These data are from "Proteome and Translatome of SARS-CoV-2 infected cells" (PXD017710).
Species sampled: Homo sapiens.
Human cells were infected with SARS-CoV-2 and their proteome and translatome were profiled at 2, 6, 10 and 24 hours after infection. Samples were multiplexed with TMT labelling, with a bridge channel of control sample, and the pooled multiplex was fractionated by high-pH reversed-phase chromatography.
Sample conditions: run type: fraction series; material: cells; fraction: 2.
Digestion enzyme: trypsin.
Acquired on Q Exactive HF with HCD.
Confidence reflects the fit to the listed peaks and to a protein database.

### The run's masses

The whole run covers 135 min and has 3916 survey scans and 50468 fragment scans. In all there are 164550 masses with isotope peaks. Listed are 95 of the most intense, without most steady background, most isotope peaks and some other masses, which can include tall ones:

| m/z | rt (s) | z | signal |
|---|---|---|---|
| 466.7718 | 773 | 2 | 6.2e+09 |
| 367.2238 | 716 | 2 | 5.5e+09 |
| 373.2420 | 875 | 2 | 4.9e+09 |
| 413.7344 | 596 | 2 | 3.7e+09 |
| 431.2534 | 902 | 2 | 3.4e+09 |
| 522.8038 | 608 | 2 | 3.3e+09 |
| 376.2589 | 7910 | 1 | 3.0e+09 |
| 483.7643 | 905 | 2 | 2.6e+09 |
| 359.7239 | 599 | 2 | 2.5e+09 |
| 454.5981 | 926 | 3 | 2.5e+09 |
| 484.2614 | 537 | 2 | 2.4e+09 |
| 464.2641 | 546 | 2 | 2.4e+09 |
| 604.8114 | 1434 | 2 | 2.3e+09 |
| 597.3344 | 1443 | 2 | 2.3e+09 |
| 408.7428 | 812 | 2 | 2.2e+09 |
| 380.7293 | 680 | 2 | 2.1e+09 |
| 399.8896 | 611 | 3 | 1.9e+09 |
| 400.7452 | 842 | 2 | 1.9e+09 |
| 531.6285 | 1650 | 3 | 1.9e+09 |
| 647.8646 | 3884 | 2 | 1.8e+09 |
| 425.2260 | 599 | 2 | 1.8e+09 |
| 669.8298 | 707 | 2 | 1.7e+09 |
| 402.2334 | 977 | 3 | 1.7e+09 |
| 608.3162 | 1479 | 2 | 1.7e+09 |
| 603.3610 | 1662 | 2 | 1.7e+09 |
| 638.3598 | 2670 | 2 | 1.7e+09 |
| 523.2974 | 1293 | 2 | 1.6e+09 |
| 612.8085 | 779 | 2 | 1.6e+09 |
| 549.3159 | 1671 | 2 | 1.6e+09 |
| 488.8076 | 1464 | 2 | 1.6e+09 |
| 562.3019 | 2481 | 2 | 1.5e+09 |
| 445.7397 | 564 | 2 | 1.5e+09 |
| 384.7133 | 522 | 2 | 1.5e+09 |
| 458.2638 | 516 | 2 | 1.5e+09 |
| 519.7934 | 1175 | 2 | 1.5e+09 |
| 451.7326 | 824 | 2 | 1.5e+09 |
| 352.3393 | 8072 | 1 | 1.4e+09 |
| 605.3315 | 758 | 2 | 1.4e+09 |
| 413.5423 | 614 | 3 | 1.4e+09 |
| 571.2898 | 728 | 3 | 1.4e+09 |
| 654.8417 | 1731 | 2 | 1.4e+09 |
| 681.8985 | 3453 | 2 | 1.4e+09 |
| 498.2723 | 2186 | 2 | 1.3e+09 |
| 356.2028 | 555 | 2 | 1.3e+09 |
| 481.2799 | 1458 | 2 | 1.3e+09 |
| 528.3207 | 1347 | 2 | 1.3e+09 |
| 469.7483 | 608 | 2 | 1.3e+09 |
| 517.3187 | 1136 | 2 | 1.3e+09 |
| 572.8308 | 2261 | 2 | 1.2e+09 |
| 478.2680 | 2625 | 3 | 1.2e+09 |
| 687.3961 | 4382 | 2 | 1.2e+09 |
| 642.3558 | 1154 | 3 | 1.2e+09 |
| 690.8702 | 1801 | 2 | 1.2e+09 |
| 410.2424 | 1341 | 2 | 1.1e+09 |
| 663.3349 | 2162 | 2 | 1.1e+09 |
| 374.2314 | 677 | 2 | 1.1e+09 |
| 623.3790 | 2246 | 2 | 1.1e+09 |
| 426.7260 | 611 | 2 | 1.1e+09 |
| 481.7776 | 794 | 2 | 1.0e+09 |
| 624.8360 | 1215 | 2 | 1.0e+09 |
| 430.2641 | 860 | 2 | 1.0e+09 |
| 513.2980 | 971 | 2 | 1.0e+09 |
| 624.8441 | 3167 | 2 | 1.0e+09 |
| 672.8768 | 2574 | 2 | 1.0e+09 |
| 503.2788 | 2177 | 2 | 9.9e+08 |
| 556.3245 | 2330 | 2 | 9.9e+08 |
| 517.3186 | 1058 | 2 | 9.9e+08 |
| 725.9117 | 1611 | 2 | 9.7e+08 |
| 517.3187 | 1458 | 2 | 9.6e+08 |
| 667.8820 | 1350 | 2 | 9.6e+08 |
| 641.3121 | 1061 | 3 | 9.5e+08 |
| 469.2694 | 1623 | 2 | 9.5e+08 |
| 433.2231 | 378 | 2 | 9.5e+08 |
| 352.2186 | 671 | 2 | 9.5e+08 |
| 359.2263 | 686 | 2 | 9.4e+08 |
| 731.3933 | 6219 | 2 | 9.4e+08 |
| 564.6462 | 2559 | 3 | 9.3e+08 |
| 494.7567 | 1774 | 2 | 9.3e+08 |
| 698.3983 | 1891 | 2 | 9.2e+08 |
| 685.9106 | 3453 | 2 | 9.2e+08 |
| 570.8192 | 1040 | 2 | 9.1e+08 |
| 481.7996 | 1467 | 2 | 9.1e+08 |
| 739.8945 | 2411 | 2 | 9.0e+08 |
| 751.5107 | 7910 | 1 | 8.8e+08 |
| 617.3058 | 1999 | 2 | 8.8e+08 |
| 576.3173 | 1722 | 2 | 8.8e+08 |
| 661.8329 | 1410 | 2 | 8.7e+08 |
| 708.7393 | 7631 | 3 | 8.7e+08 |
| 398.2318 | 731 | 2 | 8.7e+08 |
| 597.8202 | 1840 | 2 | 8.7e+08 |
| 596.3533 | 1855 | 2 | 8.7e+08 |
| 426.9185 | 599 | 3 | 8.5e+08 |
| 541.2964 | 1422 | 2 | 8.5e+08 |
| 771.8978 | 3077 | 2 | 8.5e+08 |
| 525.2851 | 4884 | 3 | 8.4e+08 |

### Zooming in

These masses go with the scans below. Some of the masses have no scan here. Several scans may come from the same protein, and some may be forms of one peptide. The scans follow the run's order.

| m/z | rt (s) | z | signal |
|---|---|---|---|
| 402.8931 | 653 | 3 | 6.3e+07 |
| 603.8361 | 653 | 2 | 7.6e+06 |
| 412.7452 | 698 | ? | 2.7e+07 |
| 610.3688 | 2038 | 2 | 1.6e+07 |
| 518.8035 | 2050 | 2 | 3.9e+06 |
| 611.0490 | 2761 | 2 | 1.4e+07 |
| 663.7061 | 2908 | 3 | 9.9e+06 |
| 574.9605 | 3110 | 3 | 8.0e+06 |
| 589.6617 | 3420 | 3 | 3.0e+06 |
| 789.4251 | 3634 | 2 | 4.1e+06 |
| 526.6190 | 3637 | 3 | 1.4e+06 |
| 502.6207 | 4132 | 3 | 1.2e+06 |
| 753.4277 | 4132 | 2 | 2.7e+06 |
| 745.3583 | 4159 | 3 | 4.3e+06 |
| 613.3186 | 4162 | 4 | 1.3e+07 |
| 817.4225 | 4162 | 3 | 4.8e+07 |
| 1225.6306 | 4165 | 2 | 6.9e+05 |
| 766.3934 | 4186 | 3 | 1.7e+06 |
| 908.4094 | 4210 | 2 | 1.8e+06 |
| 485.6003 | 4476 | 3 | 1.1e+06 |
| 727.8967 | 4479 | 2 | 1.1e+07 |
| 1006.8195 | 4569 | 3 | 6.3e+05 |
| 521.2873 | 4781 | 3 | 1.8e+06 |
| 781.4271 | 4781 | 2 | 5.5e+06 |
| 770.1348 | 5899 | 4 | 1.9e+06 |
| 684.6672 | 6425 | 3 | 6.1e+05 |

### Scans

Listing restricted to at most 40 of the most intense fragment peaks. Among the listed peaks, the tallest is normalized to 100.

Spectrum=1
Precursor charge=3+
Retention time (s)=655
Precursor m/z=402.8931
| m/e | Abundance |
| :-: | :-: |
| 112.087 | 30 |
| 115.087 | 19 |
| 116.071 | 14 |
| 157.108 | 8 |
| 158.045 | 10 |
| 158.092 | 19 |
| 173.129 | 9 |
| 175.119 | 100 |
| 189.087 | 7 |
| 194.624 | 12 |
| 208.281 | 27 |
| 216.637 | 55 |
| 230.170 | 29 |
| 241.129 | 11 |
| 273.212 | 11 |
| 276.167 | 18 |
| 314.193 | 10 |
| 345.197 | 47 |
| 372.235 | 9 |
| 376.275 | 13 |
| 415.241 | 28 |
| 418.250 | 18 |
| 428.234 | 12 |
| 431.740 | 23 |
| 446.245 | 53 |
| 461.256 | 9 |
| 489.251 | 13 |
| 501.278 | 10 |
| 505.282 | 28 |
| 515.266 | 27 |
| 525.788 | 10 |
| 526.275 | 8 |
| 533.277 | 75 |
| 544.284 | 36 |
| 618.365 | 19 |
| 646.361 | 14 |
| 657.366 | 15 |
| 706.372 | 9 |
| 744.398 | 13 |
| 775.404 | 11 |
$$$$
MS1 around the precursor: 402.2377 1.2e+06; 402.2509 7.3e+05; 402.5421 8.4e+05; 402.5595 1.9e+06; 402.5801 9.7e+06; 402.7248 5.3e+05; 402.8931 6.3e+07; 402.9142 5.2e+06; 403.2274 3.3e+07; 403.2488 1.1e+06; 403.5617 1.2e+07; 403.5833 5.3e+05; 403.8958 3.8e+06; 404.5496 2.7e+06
What each peak is: 175.119 -> y(1) +R, 216.637 -> y(3)^2+ +TR, 431.740 -> y(7)^2+, 345.197 -> b(1) +(+229.16)-D, 446.245 -> b(2) +T, 533.277 -> b(3) +S, 646.361 -> b(4) +L, 775.404 -> b(5) +E, 157.108 -> y(1)-18, 158.092 -> y(1)-17, 314.193 -> y(2)-17, 415.241 -> y(3)-17, 544.284 -> y(4)-17, 657.366 -> y(5)-17, 744.398 -> y(6)-17, 428.234 -> b(2)-18, 515.266 -> b(3)-18, 418.250 -> a(2), 505.282 -> a(3), 618.365 -> a(4), 189.087 -> int(TS), 112.087 -> Imm-R-17, 230.170 -> whole tag
Candidate: (+229.16)-DTSLETRR
Probability correct: 0.99
Protein: Bifunctional purine biosynthesis protein ATIC (ATIC, P31939)

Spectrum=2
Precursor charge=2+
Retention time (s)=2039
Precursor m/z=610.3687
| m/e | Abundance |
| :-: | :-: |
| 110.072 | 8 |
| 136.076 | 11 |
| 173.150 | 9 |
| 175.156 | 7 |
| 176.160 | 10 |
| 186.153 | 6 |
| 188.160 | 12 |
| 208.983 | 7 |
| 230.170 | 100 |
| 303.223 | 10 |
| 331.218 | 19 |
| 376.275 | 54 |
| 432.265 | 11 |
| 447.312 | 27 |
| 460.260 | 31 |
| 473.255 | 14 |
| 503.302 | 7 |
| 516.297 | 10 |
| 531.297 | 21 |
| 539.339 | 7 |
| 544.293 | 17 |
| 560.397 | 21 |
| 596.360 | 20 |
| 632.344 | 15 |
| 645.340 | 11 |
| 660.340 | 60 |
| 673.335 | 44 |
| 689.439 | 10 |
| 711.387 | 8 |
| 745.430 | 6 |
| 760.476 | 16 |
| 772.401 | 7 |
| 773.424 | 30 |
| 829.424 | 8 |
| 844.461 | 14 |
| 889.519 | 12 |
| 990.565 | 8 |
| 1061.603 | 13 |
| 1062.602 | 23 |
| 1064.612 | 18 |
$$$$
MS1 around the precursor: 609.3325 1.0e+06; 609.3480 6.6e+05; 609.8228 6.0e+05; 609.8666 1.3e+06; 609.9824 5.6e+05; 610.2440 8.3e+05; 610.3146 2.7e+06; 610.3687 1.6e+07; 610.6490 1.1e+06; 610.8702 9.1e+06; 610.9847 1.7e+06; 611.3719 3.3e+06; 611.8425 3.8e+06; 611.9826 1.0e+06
What each peak is: 376.275 -> y(1) +K(+229.16), 447.312 -> y(2) +A, 560.397 -> y(3) +L, 689.439 -> y(4) +E, 760.476 -> y(5) +A, 889.519 -> y(6) +E, 331.218 -> b(1) +(+229.16)-T, 460.260 -> b(2) +E, 531.297 -> b(3) +A, 660.340 -> b(4) +E, 773.424 -> b(5) +L, 844.461 -> b(6) +A, 303.223 -> a(1), 432.265 -> a(2), 503.302 -> a(3), 632.344 -> a(4), 745.430 -> a(5), 230.170 -> whole tag
Candidate: (+229.16)-TEAELAK(+229.16)
Probability correct: 0.99
Protein: Nucleolar protein 14 (NOP14, P78316)

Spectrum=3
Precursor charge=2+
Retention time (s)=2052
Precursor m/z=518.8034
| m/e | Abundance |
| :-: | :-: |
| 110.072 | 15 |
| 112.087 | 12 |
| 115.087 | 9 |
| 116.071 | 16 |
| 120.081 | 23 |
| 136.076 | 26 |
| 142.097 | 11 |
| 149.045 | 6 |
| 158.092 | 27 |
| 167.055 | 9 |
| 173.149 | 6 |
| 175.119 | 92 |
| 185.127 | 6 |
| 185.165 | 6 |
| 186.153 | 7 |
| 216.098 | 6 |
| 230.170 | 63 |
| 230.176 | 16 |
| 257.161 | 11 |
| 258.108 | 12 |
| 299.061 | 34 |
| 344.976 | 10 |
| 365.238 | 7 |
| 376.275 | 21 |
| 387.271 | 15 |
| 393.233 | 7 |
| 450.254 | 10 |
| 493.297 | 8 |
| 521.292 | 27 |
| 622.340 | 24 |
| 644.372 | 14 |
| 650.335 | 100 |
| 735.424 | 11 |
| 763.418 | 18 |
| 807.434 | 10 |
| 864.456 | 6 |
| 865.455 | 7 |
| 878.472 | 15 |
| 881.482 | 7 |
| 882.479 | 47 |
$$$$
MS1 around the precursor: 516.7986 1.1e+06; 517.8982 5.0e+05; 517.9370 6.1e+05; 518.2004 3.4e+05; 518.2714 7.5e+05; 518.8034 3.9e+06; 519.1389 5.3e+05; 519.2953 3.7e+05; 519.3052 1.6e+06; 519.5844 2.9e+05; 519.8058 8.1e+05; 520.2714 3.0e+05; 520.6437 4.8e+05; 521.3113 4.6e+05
What each peak is: 175.119 -> y(1) +R, 387.271 -> y(3) +IV, 644.372 -> y(6) +GAE, 393.233 -> b(1) +(+229.16)-Y, 450.254 -> b(2) +G, 521.292 -> b(3) +A, 650.335 -> b(4) +E, 763.418 -> b(5) +I, 158.092 -> y(1)-17, 257.161 -> y(2)-17, 365.238 -> a(1), 493.297 -> a(3), 622.340 -> a(4), 735.424 -> a(5), 258.108 -> int(GAE), 112.087 -> Imm-R-17, 136.076 -> Imm-Y, 230.170 -> whole tag
Candidate: (+229.16)-YGAEIVR
Probability correct: 0.99
Protein: Carbohydrate sulfotransferase 14 (CHST14, Q8NCH0)

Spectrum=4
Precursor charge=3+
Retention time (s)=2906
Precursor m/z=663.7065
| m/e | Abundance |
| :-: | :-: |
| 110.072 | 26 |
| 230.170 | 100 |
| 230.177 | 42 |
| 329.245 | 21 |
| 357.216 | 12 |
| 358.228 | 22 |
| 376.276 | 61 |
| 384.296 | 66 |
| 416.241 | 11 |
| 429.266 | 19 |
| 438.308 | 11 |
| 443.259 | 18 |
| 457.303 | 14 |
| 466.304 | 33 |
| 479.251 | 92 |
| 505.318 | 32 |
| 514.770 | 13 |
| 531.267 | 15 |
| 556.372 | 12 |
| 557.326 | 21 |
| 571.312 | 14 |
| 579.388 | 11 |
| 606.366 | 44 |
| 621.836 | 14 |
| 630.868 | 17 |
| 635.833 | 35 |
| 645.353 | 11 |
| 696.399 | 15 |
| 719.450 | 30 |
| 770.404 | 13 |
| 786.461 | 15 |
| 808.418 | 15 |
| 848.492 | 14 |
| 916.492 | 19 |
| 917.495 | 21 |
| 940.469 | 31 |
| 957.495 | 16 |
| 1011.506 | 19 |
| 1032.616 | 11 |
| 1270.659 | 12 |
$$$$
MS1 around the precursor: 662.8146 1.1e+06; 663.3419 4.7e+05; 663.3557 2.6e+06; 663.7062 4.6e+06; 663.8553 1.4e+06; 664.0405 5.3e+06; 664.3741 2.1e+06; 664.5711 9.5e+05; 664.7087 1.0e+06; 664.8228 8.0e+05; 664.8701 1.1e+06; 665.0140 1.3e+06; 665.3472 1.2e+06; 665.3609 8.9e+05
What each peak is: 376.276 -> y(1) +K(+229.16), 505.318 -> y(2) +E, 606.366 -> y(3) +T, 719.450 -> y(4) +L, 848.492 -> y(5) +E, 1032.616 -> y(7) +AL, 358.228 -> b(1) +(+229.16)-Q, 429.266 -> b(2) +A, 557.326 -> b(3) +Q, 357.216 -> b(4)^2+ +R, 957.495 -> b(6) +ED, 479.251 -> b(6)^2+, 514.770 -> b(7)^2+ +A, 571.312 -> b(8)^2+ +L, 1270.659 -> b(9) +E, 635.833 -> b(9)^2+, 416.241 -> y(5)-17^2+, 696.399 -> b(4)-17, 940.469 -> b(6)-17, 1011.506 -> b(7)-17, 230.170 -> whole tag
Candidate: (+229.16)-QAQREDALELTEK(+229.16)
Probability correct: 0.99
Protein: Nucleolar protein 14 (NOP14, P78316)

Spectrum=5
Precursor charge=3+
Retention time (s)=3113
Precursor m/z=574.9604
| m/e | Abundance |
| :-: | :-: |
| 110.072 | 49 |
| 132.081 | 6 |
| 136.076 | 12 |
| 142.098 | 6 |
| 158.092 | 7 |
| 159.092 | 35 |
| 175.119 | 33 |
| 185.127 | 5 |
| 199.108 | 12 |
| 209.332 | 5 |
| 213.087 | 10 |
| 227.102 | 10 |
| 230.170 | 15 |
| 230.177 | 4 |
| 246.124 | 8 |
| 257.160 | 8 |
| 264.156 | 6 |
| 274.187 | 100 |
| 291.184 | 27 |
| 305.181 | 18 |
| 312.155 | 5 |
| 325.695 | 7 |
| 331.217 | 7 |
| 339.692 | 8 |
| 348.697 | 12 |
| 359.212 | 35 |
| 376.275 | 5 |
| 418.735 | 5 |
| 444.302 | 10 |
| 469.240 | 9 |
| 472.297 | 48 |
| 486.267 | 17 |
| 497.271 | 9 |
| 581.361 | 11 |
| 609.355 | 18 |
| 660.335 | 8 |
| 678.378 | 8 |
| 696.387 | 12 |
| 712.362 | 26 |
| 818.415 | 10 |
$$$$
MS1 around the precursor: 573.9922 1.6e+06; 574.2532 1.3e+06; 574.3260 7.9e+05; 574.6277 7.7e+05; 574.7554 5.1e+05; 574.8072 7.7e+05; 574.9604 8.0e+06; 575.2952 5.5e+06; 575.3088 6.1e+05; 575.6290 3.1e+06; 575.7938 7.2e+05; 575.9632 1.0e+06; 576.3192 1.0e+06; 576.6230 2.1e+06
What each peak is: 175.119 -> y(1) +R, 274.187 -> y(2) +V, 486.267 -> y(4) +PD, 712.362 -> y(6) +PE, 359.212 -> b(1) +(+229.16)-E, 472.297 -> b(2) +L, 609.355 -> b(3) +H, 305.181 -> b(3)^2+, 696.387 -> b(4) +S, 348.697 -> b(4)^2+, 158.092 -> y(1)-17, 257.160 -> y(2)-17, 469.240 -> y(4)-17, 678.378 -> b(4)-18, 339.692 -> b(4)-18^2+, 331.217 -> a(1), 444.302 -> a(2), 581.361 -> a(3), 199.108 -> int(EP-28), 213.087 -> int(PD), 227.102 -> int(EP), 312.155 -> int(PDV), 110.072 -> Imm-H, 159.092 -> Imm-W, 230.170 -> whole tag
Candidate: (+229.16)-ELHSWEPEPDVR
Probability correct: 0.99
Protein: Protein HGH1 homolog (HGH1, Q9BTY7)

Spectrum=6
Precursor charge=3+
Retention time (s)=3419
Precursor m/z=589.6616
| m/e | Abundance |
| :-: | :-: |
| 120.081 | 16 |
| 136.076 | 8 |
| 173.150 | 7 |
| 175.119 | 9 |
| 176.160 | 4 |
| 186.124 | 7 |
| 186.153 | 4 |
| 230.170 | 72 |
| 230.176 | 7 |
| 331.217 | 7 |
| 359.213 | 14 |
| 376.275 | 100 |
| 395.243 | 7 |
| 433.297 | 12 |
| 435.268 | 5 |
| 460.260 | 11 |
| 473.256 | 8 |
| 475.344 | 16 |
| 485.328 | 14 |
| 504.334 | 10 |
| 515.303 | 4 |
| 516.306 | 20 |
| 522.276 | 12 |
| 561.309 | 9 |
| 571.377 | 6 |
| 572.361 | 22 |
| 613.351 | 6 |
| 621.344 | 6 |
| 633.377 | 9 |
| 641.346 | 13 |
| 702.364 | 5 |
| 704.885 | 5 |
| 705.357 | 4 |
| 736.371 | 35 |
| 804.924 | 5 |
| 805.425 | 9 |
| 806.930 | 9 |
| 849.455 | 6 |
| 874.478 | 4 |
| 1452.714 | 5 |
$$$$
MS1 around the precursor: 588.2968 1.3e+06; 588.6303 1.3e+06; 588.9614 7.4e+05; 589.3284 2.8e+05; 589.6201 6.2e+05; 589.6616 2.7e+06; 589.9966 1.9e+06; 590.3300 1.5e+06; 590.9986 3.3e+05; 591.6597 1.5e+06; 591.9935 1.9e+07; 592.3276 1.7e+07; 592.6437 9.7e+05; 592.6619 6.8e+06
What each peak is: 376.275 -> y(1) +K(+229.16), 433.297 -> y(2) +G, 504.334 -> y(3) +A, 633.377 -> y(4) +E, 395.243 -> y(5)^2+ +R, 516.306 -> y(7)^2+ +LE, 704.885 -> y(10)^2+ +YVD, 359.213 -> b(1) +(+229.16)-E, 522.276 -> b(2) +Y, 621.344 -> b(3) +V, 736.371 -> b(4) +D, 849.455 -> b(5) +L, 331.217 -> a(1), 136.076 -> Imm-Y, 230.170 -> whole tag
Candidate: (+229.16)-EYVDLEREAGK(+229.16)
Probability correct: 0.99
Protein: Core-binding factor subunit beta (CBFB, Q13951)

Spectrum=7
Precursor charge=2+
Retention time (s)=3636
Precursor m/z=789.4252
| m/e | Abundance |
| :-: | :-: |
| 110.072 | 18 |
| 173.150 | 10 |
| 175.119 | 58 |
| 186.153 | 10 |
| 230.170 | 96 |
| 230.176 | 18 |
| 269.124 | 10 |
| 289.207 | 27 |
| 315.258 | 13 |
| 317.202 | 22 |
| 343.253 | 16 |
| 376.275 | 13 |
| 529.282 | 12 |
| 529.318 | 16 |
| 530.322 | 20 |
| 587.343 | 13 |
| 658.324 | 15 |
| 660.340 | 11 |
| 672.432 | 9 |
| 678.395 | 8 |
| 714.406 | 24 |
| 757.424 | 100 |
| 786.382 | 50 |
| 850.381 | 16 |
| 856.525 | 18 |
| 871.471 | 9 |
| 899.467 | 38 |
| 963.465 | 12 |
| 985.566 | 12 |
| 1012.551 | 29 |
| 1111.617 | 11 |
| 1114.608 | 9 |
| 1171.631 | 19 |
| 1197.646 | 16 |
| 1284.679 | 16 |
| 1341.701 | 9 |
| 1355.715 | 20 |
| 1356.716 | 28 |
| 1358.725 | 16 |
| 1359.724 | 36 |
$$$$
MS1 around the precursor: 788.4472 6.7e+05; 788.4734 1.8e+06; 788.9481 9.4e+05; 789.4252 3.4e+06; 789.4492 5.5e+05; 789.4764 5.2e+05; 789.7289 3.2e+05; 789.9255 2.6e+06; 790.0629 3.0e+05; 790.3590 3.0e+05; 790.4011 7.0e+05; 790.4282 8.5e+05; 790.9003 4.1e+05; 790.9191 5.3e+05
What each peak is: 175.119 -> y(1) +R, 856.525 -> y(7), 985.566 -> y(8) +E, 1114.608 -> y(9) +E, 317.202 -> b(1) +(+229.16)-S, 850.381 -> b(5), 963.465 -> b(6) +L, 1197.646 -> y(10)-64, 529.282 -> b(3)-64, 658.324 -> b(4)-64, 786.382 -> b(5)-64, 899.467 -> b(6)-64, 1012.551 -> b(7)-64, 1111.617 -> b(8)-64, 289.207 -> a(1), 757.424 -> precursor-64^2+, 230.170 -> whole tag
Candidate: (+229.16)-SM(+15.99)EEQLLVVER
Probability correct: 0.99
Protein: Nucleolar protein 14 (NOP14, P78316)

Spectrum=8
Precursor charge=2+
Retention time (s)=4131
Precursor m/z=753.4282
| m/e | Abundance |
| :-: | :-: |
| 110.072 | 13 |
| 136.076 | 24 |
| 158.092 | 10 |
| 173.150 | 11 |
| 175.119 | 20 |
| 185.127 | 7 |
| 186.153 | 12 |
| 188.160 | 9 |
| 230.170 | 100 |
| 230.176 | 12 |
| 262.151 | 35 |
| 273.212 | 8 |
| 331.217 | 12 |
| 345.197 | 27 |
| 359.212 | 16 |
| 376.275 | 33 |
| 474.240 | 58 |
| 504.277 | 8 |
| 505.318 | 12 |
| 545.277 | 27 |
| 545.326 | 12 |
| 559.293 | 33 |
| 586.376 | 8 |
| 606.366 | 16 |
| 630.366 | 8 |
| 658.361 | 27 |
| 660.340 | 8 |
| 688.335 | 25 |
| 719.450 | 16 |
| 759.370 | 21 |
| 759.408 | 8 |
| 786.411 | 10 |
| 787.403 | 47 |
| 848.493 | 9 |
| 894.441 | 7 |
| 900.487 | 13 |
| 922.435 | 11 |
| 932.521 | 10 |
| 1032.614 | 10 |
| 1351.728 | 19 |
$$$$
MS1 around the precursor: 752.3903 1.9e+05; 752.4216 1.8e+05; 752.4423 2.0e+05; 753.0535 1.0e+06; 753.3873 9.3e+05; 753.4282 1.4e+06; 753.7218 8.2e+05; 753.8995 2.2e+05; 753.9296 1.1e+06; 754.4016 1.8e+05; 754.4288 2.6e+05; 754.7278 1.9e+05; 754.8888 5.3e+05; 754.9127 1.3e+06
Against scan 4, the neutral mass is about 483.26 Da lighter. The peaks in common include scan 4's y(1), y(2), y(3), y(4), y(5) and y(7). Moved by the same mass: that scan's b(6) to 474.240 (b(2) here), b(9) to 787.403 (b(5) here).
What each peak is: 376.275 -> y(1) +K(+229.16), 505.318 -> y(2) +E, 606.366 -> y(3) +T, 719.450 -> y(4) +L, 848.493 -> y(5) +E, 1032.614 -> y(7) +AL, 359.212 -> b(1) +(+229.16)-E, 474.240 -> b(2) +D, 545.277 -> b(3) +A, 658.361 -> b(4) +L, 787.403 -> b(5) +E, 900.487 -> b(6) +L, 331.217 -> a(1), 630.366 -> a(4), 759.408 -> a(5), 230.170 -> whole tag
Candidate: (+229.16)-EDALELTEK(+229.16)
Probability correct: 0.99
Protein: Nucleolar protein 14 (NOP14, P78316)

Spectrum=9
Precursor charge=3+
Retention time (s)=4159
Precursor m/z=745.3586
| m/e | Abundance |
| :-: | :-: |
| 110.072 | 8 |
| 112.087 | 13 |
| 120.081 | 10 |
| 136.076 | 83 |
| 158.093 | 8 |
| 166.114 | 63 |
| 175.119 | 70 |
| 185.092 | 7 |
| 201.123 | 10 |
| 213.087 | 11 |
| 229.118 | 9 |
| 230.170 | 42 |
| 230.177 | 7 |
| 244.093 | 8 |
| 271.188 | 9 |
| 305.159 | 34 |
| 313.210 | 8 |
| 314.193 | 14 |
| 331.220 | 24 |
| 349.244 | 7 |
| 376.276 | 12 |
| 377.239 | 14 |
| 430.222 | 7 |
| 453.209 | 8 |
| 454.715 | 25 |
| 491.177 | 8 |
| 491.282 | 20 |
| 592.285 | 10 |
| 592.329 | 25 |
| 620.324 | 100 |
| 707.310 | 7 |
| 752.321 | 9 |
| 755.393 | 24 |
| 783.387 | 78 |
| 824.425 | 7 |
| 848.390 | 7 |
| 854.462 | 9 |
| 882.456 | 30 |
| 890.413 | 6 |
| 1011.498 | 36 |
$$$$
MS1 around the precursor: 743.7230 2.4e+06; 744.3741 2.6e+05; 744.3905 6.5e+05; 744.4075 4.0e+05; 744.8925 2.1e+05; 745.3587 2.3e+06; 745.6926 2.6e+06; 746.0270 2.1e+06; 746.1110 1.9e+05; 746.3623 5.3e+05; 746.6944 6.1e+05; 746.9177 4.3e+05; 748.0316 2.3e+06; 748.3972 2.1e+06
What each peak is: 175.119 -> y(1) +R, 331.220 -> y(2) +R, 166.114 -> y(2)^2+, 305.159 -> y(4)^2+ +YD, 454.715 -> y(7)^2+ +SPD, 377.239 -> b(1) +(+229.16)-F, 491.282 -> b(2) +N, 620.324 -> b(3) +E, 783.387 -> b(4) +Y, 882.456 -> b(5) +V, 1011.498 -> b(6) +E, 158.093 -> y(1)-17, 313.210 -> y(2)-18, 314.193 -> y(2)-17, 592.285 -> y(4)-17, 707.310 -> y(5)-17, 890.413 -> y(7)-18, 349.244 -> a(1), 592.329 -> a(3), 755.393 -> a(4), 854.462 -> a(5), 185.092 -> int(SP), 201.123 -> int(VT), 213.087 -> int(PD), 229.118 -> int(VE), 244.093 -> int(NE), 491.177 -> int(PDYD), 112.087 -> Imm-R-17, 120.081 -> Imm-F, 136.076 -> Imm-Y, 230.170 -> whole tag
Candidate: (+229.16)-FNEYVEVTDSPDYDRR
Probability correct: 0.99
Protein: Phosphatase and actin regulator 2 (PHACTR2, O75167)

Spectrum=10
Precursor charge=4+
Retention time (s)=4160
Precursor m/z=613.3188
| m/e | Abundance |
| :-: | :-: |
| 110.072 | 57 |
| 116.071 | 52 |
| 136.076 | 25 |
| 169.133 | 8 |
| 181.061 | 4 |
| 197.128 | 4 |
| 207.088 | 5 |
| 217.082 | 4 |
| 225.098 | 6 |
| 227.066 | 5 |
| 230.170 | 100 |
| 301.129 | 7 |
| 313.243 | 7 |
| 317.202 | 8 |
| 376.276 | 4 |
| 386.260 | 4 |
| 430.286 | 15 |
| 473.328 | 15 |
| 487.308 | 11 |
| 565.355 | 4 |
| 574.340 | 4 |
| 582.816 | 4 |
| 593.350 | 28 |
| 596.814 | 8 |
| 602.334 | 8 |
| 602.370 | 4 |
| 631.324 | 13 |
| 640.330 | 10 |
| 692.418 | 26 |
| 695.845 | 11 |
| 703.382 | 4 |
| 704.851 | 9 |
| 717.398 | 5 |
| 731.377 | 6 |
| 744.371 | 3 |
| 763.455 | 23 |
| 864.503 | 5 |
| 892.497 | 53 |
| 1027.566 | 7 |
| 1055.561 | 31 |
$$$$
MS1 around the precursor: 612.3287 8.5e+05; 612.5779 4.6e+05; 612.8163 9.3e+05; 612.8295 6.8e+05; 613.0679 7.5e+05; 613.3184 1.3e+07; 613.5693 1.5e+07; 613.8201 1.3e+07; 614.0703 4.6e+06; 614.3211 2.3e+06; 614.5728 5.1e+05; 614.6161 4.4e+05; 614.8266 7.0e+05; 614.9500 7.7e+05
What each peak is: 116.071 -> y(1) +P, 473.328 -> y(2) +K(+229.16), 602.370 -> y(3) +E, 717.398 -> y(4) +D, 317.202 -> b(1) +(+229.16)-S, 430.286 -> b(2) +L, 593.350 -> b(3) +Y, 692.418 -> b(4) +V, 763.455 -> b(5) +A, 892.497 -> b(6) +E, 1055.561 -> b(7) +Y, 596.814 -> b(8)^2+ +H, 640.330 -> b(9)^2+ +S, 704.851 -> b(10)^2+ +E, 631.324 -> b(9)-18^2+, 695.845 -> b(10)-18^2+, 744.371 -> b(11)-18^2+, 565.355 -> a(3), 864.503 -> a(6), 1027.566 -> a(7), 169.133 -> int(PV-28), 197.128 -> int(PV), 207.088 -> int(HS-18), 217.082 -> int(SE), 225.098 -> int(HS), 301.129 -> int(YH), 487.308 -> int(EK(+229.16)), 602.334 -> int(DEK(+229.16)), 731.377 -> int(EDEK(+229.16)), 110.072 -> Imm-H, 136.076 -> Imm-Y, 230.170 -> whole tag
Candidate: (+229.16)-SLYVAEYHSEPVEDEK(+229.16)P
Probability correct: 0.99
Protein: Probable ATP-dependent RNA helicase DDX6 (DDX6, P26196)

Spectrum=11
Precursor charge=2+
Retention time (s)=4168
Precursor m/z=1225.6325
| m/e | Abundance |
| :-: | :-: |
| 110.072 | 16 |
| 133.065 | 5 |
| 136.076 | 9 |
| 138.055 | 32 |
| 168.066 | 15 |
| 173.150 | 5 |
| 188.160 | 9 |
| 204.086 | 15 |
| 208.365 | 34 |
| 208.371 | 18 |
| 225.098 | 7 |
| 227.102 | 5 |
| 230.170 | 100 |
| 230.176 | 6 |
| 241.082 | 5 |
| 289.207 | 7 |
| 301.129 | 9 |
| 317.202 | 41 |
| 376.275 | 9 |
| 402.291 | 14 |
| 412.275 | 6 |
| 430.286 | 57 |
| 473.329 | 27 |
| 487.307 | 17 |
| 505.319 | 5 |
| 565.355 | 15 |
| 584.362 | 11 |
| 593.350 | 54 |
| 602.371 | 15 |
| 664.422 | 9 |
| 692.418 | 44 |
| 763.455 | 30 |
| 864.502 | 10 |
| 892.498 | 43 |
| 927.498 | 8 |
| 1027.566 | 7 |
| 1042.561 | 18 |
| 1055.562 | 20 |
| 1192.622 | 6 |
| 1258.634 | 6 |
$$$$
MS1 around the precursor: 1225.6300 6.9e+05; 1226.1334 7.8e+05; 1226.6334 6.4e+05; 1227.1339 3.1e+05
The same neutral mass as scan 10, in a different charge state and at about the same time. Shared peaks include that scan's b(2), b(3), b(4), b(5), b(6), b(7), y(2) and y(3).
What each peak is: 473.329 -> y(2) +K(+229.16)P, 602.371 -> y(3) +E, 1042.561 -> y(7), 1258.634 -> y(9) +SE, 317.202 -> b(1) +(+229.16)-S, 430.286 -> b(2) +L, 593.350 -> b(3) +Y, 692.418 -> b(4) +V, 763.455 -> b(5) +A, 892.498 -> b(6) +E, 1055.562 -> b(7) +Y, 1192.622 -> b(8) +H, 584.362 -> y(3)-18, 927.498 -> y(6)-18, 412.275 -> b(2)-18, 289.207 -> a(1), 402.291 -> a(2), 565.355 -> a(3), 664.422 -> a(4), 864.502 -> a(6), 1027.566 -> a(7), 225.098 -> int(HS), 227.102 -> int(EP), 301.129 -> int(YH), 487.307 -> int(EK(+229.16)), 110.072 -> Imm-H, 136.076 -> Imm-Y, 230.170 -> whole tag
Candidate: (+229.16)-SLYVAEYHSEPVEDEK(+229.16)P
Probability correct: 0.99
Protein: Probable ATP-dependent RNA helicase DDX6 (DDX6, P26196)

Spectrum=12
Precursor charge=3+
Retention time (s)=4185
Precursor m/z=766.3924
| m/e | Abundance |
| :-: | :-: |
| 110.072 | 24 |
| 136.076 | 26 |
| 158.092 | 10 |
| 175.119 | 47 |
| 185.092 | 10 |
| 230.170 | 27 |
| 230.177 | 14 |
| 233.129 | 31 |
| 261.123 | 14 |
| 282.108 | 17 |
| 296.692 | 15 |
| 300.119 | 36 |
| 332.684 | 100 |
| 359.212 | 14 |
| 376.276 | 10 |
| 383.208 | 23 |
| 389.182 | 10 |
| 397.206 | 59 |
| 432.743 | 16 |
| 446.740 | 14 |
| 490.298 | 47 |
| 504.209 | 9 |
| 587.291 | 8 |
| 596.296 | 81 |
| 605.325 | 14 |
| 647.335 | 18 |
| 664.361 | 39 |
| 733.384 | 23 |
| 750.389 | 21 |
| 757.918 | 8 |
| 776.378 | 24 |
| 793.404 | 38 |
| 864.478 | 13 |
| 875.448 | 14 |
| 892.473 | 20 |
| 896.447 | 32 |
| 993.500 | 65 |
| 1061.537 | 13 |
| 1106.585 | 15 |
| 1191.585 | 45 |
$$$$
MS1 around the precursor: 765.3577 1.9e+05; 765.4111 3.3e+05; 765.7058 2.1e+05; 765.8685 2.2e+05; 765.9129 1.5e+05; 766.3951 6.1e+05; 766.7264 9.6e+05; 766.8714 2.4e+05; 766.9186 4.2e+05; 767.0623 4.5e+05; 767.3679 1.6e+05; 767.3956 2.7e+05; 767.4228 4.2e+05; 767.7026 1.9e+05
What each peak is: 175.119 -> y(1) +R, 490.298 -> y(4) +TTI, 605.325 -> y(5) +D, 733.384 -> y(6) +Q, 896.447 -> y(7) +Y, 993.500 -> y(8) +P, 1106.585 -> y(9) +L, 664.361 -> b(3) +(+229.16)-RYD, 332.684 -> b(3)^2+, 793.404 -> b(4) +E, 397.206 -> b(4)^2+, 892.473 -> b(5) +V, 446.740 -> b(5)^2+, 1191.585 -> b(8) +PSD, 596.296 -> b(8)^2+, 158.092 -> y(1)-17, 647.335 -> b(3)-17, 776.378 -> b(4)-17, 875.448 -> b(5)-17, 587.291 -> b(8)-18^2+, 864.478 -> a(5), 185.092 -> int(PS), 233.129 -> int(PY-28), 261.123 -> int(PY), 282.108 -> int(PSD-18), 300.119 -> int(PSD), 389.182 -> int(PYQ), 504.209 -> int(PYQD), 136.076 -> Imm-Y, 230.170 -> whole tag
Candidate: (+229.16)-RYDEVPSDLPYQDTTIR
Probability correct: 0.99
Protein: MARVEL domain-containing protein 2 (MARVELD2, Q8N4S9)

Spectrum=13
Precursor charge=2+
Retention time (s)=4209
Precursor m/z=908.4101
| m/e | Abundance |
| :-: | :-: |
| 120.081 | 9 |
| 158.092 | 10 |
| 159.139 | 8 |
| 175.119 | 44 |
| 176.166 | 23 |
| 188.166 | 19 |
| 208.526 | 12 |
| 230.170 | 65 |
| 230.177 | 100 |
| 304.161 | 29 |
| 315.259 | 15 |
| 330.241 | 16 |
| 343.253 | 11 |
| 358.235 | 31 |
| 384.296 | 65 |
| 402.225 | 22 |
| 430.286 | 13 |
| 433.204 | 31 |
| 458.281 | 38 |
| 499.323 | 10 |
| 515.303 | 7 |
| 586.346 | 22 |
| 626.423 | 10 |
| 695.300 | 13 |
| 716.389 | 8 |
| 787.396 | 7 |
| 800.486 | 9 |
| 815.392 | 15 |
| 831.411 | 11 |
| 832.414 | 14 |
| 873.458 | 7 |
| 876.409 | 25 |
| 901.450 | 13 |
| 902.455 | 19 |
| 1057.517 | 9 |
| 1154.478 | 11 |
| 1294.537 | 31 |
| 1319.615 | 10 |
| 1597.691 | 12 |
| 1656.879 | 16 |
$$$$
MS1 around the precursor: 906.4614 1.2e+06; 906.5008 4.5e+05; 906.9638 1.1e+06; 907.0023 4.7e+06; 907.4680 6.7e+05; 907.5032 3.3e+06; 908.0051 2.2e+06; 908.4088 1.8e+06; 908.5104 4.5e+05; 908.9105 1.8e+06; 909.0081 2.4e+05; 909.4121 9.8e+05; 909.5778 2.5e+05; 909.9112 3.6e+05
What each peak is: 175.119 -> y(1) +R, 304.161 -> y(2) +E, 433.204 -> y(3) +E, 695.300 -> y(5) +FD, 1154.478 -> y(9), 343.253 -> b(1) +(+229.16)-L, 458.281 -> b(2) +D, 515.303 -> b(3) +G, 158.092 -> y(1)-17, 1294.537 -> y(11)-64, 815.392 -> b(6)-64, 1057.517 -> b(8)-64, 1319.615 -> b(10)-64, 315.259 -> a(1), 430.286 -> a(2), 876.409 -> precursor-64^2+, 120.081 -> Imm-F, 230.170 -> whole tag
Candidate: (+229.16)-LDGM(+15.99)GC(+57.02)LEFDEER
Probability correct: 0.99
Protein: Core-binding factor subunit beta (CBFB, Q13951)

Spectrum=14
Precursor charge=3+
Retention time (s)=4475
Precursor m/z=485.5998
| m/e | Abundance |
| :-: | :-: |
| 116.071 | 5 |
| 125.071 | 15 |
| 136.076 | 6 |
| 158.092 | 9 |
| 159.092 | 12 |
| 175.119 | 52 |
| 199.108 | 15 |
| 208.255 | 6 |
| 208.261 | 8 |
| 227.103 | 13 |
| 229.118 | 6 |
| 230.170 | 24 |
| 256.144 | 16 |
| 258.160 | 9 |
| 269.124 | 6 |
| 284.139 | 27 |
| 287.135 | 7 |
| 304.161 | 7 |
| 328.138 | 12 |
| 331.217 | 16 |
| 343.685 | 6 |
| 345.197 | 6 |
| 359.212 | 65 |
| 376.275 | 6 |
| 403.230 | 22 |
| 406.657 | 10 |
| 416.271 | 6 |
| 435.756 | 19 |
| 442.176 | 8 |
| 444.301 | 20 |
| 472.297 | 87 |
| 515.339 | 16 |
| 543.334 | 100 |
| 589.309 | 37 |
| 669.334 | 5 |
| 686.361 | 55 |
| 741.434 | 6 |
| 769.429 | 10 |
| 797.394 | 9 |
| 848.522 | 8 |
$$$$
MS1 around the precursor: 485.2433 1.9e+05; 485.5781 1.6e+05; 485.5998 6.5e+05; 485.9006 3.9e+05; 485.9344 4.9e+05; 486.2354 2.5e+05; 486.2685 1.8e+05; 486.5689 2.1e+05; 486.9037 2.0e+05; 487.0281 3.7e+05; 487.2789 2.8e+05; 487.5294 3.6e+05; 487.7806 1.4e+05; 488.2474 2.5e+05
What each peak is: 175.119 -> y(1) +R, 304.161 -> y(2) +E, 403.230 -> y(3) +V, 589.309 -> y(4) +W, 686.361 -> y(5) +P, 343.685 -> y(5)^2+, 359.212 -> b(1) +(+229.16)-E, 472.297 -> b(2) +L, 543.334 -> b(3) +A, 769.429 -> b(5) +PE, 158.092 -> y(1)-17, 287.135 -> y(2)-17, 669.334 -> y(5)-17, 797.394 -> y(6)-18, 331.217 -> a(1), 444.301 -> a(2), 515.339 -> a(3), 741.434 -> a(5), 199.108 -> int(PE-28), 227.103 -> int(PE), 229.118 -> int(VE), 256.144 -> int(PW-28), 284.139 -> int(PW), 159.092 -> Imm-W, 230.170 -> whole tag
Candidate: (+229.16)-ELAPEPWVER
Probability correct: 0.99
Protein: Protein HGH1 homolog (HGH1, Q9BTY7)

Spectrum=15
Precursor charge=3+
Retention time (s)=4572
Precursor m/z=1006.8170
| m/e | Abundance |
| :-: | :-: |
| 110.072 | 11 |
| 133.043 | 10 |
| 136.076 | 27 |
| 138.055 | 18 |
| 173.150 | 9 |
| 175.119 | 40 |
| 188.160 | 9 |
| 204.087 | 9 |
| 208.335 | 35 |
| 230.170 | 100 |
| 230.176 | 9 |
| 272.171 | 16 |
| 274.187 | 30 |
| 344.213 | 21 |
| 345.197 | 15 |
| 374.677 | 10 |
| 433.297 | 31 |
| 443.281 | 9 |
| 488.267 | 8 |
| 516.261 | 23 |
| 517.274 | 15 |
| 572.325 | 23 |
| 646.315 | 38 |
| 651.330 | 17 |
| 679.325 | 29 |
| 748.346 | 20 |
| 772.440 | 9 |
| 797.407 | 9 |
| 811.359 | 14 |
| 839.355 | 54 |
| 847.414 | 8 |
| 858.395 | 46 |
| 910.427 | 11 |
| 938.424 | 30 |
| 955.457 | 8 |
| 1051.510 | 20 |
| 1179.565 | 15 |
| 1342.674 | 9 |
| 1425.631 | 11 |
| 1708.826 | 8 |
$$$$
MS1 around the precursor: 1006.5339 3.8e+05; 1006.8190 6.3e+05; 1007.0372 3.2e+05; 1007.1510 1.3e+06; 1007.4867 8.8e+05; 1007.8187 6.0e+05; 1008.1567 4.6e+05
What each peak is: 175.119 -> y(1) +R, 274.187 -> y(2) +V, 517.274 -> y(4) +NE, 646.315 -> y(5) +E, 858.395 -> y(7) +PD, 797.407 -> y(11)^2+, 1708.826 -> y(12) +D, 345.197 -> b(1) +(+229.16)-N(+0.98), 516.261 -> b(3) +GN, 679.325 -> b(4) +Y, 839.355 -> b(5) +C(+57.02), 938.424 -> b(6) +V, 1051.510 -> b(7) +L, 1179.565 -> b(8) +Q, 1425.631 -> b(10) +MD, 488.267 -> a(3), 651.330 -> a(4), 811.359 -> a(5), 910.427 -> a(6), 133.043 -> Imm-C(cam), 136.076 -> Imm-Y, 230.170 -> whole tag
Candidate: (+229.16)-N(+0.98)GNYC(+57.02)VLQMDQSYK(+229.16)PDENEVR
Probability correct: 0.90
Also possible: (+229.16)-NGN(+0.98)YC(+57.02)VLQMDQSYK(+229.16)PDENEVR, 0.10
These differ only in where the modification sits.
Protein: Bifunctional purine biosynthesis protein ATIC (ATIC, P31939)

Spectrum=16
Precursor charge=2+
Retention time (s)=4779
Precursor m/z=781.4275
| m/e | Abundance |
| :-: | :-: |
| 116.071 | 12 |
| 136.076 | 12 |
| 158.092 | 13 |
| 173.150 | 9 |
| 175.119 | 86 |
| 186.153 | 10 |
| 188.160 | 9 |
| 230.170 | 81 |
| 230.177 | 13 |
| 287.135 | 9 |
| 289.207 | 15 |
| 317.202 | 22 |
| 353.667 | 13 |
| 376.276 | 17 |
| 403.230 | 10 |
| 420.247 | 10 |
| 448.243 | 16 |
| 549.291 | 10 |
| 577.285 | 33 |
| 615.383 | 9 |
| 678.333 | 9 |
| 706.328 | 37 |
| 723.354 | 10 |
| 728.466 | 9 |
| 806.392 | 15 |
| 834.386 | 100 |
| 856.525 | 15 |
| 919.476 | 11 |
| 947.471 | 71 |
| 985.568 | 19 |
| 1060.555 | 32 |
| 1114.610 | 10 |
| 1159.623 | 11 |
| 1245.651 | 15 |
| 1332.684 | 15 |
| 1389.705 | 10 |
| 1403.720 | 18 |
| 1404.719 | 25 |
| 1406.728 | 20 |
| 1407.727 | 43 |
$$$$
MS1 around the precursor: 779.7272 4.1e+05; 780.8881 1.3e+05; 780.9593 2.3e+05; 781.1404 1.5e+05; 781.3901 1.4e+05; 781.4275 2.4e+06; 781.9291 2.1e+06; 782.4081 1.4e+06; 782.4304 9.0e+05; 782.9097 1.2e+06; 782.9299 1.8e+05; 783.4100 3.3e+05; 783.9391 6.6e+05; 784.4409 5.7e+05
Relative to scan 7, this peptide measures about 16.00 Da lighter. Recurring here: scan 7's b(1), y(1), y(7), y(8) and y(9). Moved by the same mass: scan 7's b(5) to 834.386, b(6) to 947.471.
What each peak is: 175.119 -> y(1) +R, 403.230 -> y(3) +VE, 615.383 -> y(5) +LV, 728.466 -> y(6) +L, 856.525 -> y(7) +Q, 985.568 -> y(8) +E, 1114.610 -> y(9) +E, 1245.651 -> y(10) +M, 317.202 -> b(1) +(+229.16)-S, 448.243 -> b(2) +M, 577.285 -> b(3) +E, 706.328 -> b(4) +E, 834.386 -> b(5) +Q, 947.471 -> b(6) +L, 1060.555 -> b(7) +L, 1159.623 -> b(8) +V, 158.092 -> y(1)-17, 287.135 -> y(2)-17, 289.207 -> a(1), 420.247 -> a(2), 549.291 -> a(3), 678.333 -> a(4), 806.392 -> a(5), 919.476 -> a(6), 230.170 -> whole tag
Candidate: (+229.16)-SMEEQLLVVER
Probability correct: 0.99
Protein: Nucleolar protein 14 (NOP14, P78316)

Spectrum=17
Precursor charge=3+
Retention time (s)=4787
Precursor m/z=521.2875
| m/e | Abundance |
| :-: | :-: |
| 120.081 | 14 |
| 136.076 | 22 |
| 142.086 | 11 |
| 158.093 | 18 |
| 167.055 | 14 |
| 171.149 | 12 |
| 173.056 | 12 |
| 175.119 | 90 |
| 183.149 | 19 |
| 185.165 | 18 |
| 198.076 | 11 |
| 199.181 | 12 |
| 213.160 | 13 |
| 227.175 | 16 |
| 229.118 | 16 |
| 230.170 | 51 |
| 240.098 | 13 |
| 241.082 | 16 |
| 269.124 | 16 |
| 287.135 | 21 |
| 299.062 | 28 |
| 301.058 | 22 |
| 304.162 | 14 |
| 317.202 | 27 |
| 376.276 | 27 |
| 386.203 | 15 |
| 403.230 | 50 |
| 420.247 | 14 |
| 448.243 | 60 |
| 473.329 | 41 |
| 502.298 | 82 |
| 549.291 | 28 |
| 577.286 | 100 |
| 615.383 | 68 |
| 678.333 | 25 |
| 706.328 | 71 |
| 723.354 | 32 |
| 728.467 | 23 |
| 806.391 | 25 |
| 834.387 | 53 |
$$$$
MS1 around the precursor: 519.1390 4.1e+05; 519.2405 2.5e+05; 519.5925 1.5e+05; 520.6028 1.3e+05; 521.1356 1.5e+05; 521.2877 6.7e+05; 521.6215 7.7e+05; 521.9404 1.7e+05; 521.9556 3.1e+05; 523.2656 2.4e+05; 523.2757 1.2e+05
Same neutral mass as scan 16, in a different charge state and at about the same time. Shared peaks include scan 16's b(2), b(3), b(4), b(5), y(1), y(3), y(5) and y(6).
What each peak is: 175.119 -> y(1) +R, 304.162 -> y(2) +E, 403.230 -> y(3) +V, 502.298 -> y(4) +V, 615.383 -> y(5) +L, 728.467 -> y(6) +L, 317.202 -> b(1) +(+229.16)-S, 448.243 -> b(2) +M, 577.286 -> b(3) +E, 706.328 -> b(4) +E, 834.387 -> b(5) +Q, 158.093 -> y(1)-17, 287.135 -> y(2)-17, 386.203 -> y(3)-17, 420.247 -> a(2), 549.291 -> a(3), 678.333 -> a(4), 806.391 -> a(5), 185.165 -> int(LV-28), 199.181 -> int(LL-28), 213.160 -> int(LV), 227.175 -> int(LL), 229.118 -> int(VE), 230.170 -> whole tag
Candidate: (+229.16)-SMEEQLLVVER
Probability correct: 0.99
Protein: Nucleolar protein 14 (NOP14, P78316)

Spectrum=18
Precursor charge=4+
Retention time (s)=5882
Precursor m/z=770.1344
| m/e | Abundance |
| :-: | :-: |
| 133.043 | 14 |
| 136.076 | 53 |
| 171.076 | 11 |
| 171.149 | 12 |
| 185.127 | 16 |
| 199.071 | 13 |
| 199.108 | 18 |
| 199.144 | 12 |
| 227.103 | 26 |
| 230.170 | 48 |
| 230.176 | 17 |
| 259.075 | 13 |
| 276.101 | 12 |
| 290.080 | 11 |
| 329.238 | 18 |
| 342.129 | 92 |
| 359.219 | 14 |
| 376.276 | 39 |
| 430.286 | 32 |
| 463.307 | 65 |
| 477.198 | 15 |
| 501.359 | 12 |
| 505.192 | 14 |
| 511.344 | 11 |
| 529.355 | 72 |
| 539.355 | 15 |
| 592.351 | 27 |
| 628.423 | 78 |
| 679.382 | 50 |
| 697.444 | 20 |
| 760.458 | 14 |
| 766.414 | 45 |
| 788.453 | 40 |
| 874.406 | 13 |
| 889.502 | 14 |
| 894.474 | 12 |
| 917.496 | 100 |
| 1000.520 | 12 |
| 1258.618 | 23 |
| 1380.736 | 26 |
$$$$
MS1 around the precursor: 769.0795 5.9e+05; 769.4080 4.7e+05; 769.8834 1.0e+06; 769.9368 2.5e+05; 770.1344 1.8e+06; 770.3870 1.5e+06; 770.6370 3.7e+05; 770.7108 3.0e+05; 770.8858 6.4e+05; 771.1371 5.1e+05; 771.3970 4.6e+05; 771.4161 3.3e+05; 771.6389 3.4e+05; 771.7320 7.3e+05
What each peak is: 376.276 -> y(1) +K(+229.16), 463.307 -> y(2) +S, 592.351 -> y(3) +E, 679.382 -> y(4) +S, 766.414 -> y(5) +S, 894.474 -> y(6) +Q, 329.238 -> b(1) +(+229.16)-V, 430.286 -> b(2) +T, 529.355 -> b(3) +V, 628.423 -> b(4) +V, 788.453 -> b(5) +C(+57.02), 917.496 -> b(6) +E, 1258.618 -> b(9) +PED, 511.344 -> b(3)-18, 501.359 -> a(3), 760.458 -> a(5), 889.502 -> a(6), 171.149 -> int(VV-28), 199.108 -> int(EP-28), 199.144 -> int(VV), 227.103 -> int(EP), 276.101 -> int(M(+15.99)Q), 290.080 -> int(C(+57.02)E), 342.129 -> int(PED), 505.192 -> int(PEDY), 133.043 -> Imm-C(cam), 136.076 -> Imm-Y, 230.170 -> whole tag
Candidate: (+229.16)-VTVVC(+57.02)EPEDYVVVSTEM(+15.99)QSSESK(+229.16) via the M+1 peak
Probability correct: 0.99
Protein: Bifunctional purine biosynthesis protein ATIC (ATIC, P31939)

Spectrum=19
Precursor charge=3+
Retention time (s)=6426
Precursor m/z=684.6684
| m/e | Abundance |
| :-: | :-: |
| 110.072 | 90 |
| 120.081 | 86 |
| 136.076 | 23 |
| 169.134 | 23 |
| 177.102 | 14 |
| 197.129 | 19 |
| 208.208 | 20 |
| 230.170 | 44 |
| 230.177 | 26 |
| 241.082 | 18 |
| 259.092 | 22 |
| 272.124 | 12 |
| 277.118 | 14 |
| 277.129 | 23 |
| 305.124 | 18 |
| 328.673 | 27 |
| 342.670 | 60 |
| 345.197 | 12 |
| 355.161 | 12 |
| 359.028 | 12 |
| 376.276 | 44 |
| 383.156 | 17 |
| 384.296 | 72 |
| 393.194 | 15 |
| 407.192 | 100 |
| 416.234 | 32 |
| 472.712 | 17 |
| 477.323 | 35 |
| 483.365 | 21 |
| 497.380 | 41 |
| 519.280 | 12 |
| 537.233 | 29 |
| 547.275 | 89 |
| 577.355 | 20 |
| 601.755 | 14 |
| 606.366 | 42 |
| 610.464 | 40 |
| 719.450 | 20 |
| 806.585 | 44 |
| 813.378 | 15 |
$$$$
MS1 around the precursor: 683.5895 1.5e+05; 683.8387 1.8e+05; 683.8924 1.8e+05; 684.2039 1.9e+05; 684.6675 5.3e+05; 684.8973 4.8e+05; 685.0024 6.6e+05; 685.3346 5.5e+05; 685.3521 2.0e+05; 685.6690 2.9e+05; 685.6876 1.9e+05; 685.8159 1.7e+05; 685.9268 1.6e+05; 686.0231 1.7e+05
What each peak is: 376.276 -> y(1) +K(+229.16), 477.323 -> y(2) +T, 606.366 -> y(3) +E, 719.450 -> y(4) +I, 345.197 -> b(1) +(+229.16)-D, 416.234 -> b(2) +A, 547.275 -> b(3) +M, 342.670 -> b(4)^2+ +H, 813.378 -> b(5) +E, 407.192 -> b(5)^2+, 472.712 -> b(6)^2+ +M, 537.233 -> b(7)^2+ +E, 601.755 -> b(8)^2+ +E, 519.280 -> a(3), 241.082 -> int(EE-18), 259.092 -> int(EE), 110.072 -> Imm-H, 230.170 -> whole tag
Candidate: (+229.16)-DAMHEMEEMIETK(+229.16)
Probability correct: 0.99
Protein: Nucleolar protein 14 (NOP14, P78316)

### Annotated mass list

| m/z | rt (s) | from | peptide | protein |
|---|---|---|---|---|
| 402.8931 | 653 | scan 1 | (+229.16)-DTSLETRR | ATIC |
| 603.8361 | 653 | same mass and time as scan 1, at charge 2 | (+229.16)-DTSLETRR | ATIC |
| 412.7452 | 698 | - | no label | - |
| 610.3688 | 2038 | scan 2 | (+229.16)-TEAELAK(+229.16) | NOP14 |
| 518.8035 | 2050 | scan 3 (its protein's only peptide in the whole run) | (+229.16)-YGAEIVR | CHST14 (rests on one peptide) |
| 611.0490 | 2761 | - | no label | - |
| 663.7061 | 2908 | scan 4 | (+229.16)-QAQREDALELTEK(+229.16) | NOP14 |
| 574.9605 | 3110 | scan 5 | (+229.16)-ELHSWEPEPDVR | HGH1 |
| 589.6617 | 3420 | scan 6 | (+229.16)-EYVDLEREAGK(+229.16) | CBFB |
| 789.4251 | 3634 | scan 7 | (+229.16)-SM(+15.99)EEQLLVVER | NOP14 |
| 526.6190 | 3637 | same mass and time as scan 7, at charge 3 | (+229.16)-SM(+15.99)EEQLLVVER | NOP14 |
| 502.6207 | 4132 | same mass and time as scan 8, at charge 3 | (+229.16)-EDALELTEK(+229.16) | NOP14 |
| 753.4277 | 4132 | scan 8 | (+229.16)-EDALELTEK(+229.16) | NOP14 |
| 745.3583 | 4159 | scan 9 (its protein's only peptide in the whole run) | (+229.16)-FNEYVEVTDSPDYDRR | PHACTR2 (rests on one peptide) |
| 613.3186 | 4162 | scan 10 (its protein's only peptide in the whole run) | (+229.16)-SLYVAEYHSEPVEDEK(+229.16)P | DDX6 (rests on one peptide) |
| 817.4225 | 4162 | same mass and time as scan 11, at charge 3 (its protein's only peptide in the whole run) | (+229.16)-SLYVAEYHSEPVEDEK(+229.16)P | DDX6 (rests on one peptide) |
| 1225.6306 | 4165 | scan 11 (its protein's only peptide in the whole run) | (+229.16)-SLYVAEYHSEPVEDEK(+229.16)P | DDX6 (rests on one peptide) |
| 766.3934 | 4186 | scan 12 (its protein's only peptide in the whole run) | (+229.16)-RYDEVPSDLPYQDTTIR | MARVELD2 (rests on one peptide) |
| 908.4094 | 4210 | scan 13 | (+229.16)-LDGM(+15.99)GC(+57.02)LEFDEER | CBFB |
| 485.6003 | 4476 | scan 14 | (+229.16)-ELAPEPWVER | HGH1 |
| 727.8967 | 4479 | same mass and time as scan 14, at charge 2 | (+229.16)-ELAPEPWVER | HGH1 |
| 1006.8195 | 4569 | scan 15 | (+229.16)-N(+0.98)GNYC(+57.02)VLQMDQSYK(+229.16)PDENEVR (site uncertain) | ATIC |
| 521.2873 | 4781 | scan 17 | (+229.16)-SMEEQLLVVER | NOP14 |
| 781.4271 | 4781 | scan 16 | (+229.16)-SMEEQLLVVER | NOP14 |
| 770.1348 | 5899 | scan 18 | (+229.16)-VTVVC(+57.02)EPEDYVVVSTEM(+15.99)QSSESK(+229.16) via the M+1 peak | ATIC |
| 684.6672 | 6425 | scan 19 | (+229.16)-DAMHEMEEMIETK(+229.16) | NOP14 |

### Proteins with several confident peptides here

- Scans 1, 15 and 18: 3 peptides of Bifunctional purine biosynthesis protein ATIC (ATIC, P31939). These scans cover residues 142-172 and 359-379 of its 592 residues.
- Scans 2, 4, 7, 8, 16, 17 and 19: 5 peptides of Nucleolar protein 14 (NOP14, P78316). These scans cover residues 208-220, 274-280, 443-453 and 523-535 of its 857 residues.
- Scans 5 and 14: 2 peptides of Protein HGH1 homolog (HGH1, Q9BTY7). These scans cover residues 317-328 and 377-386 of its 390 residues.
- Scans 6 and 13: 2 peptides of Core-binding factor subunit beta (CBFB, Q13951). These scans cover residues 84-94 and 119-131 of its 182 residues.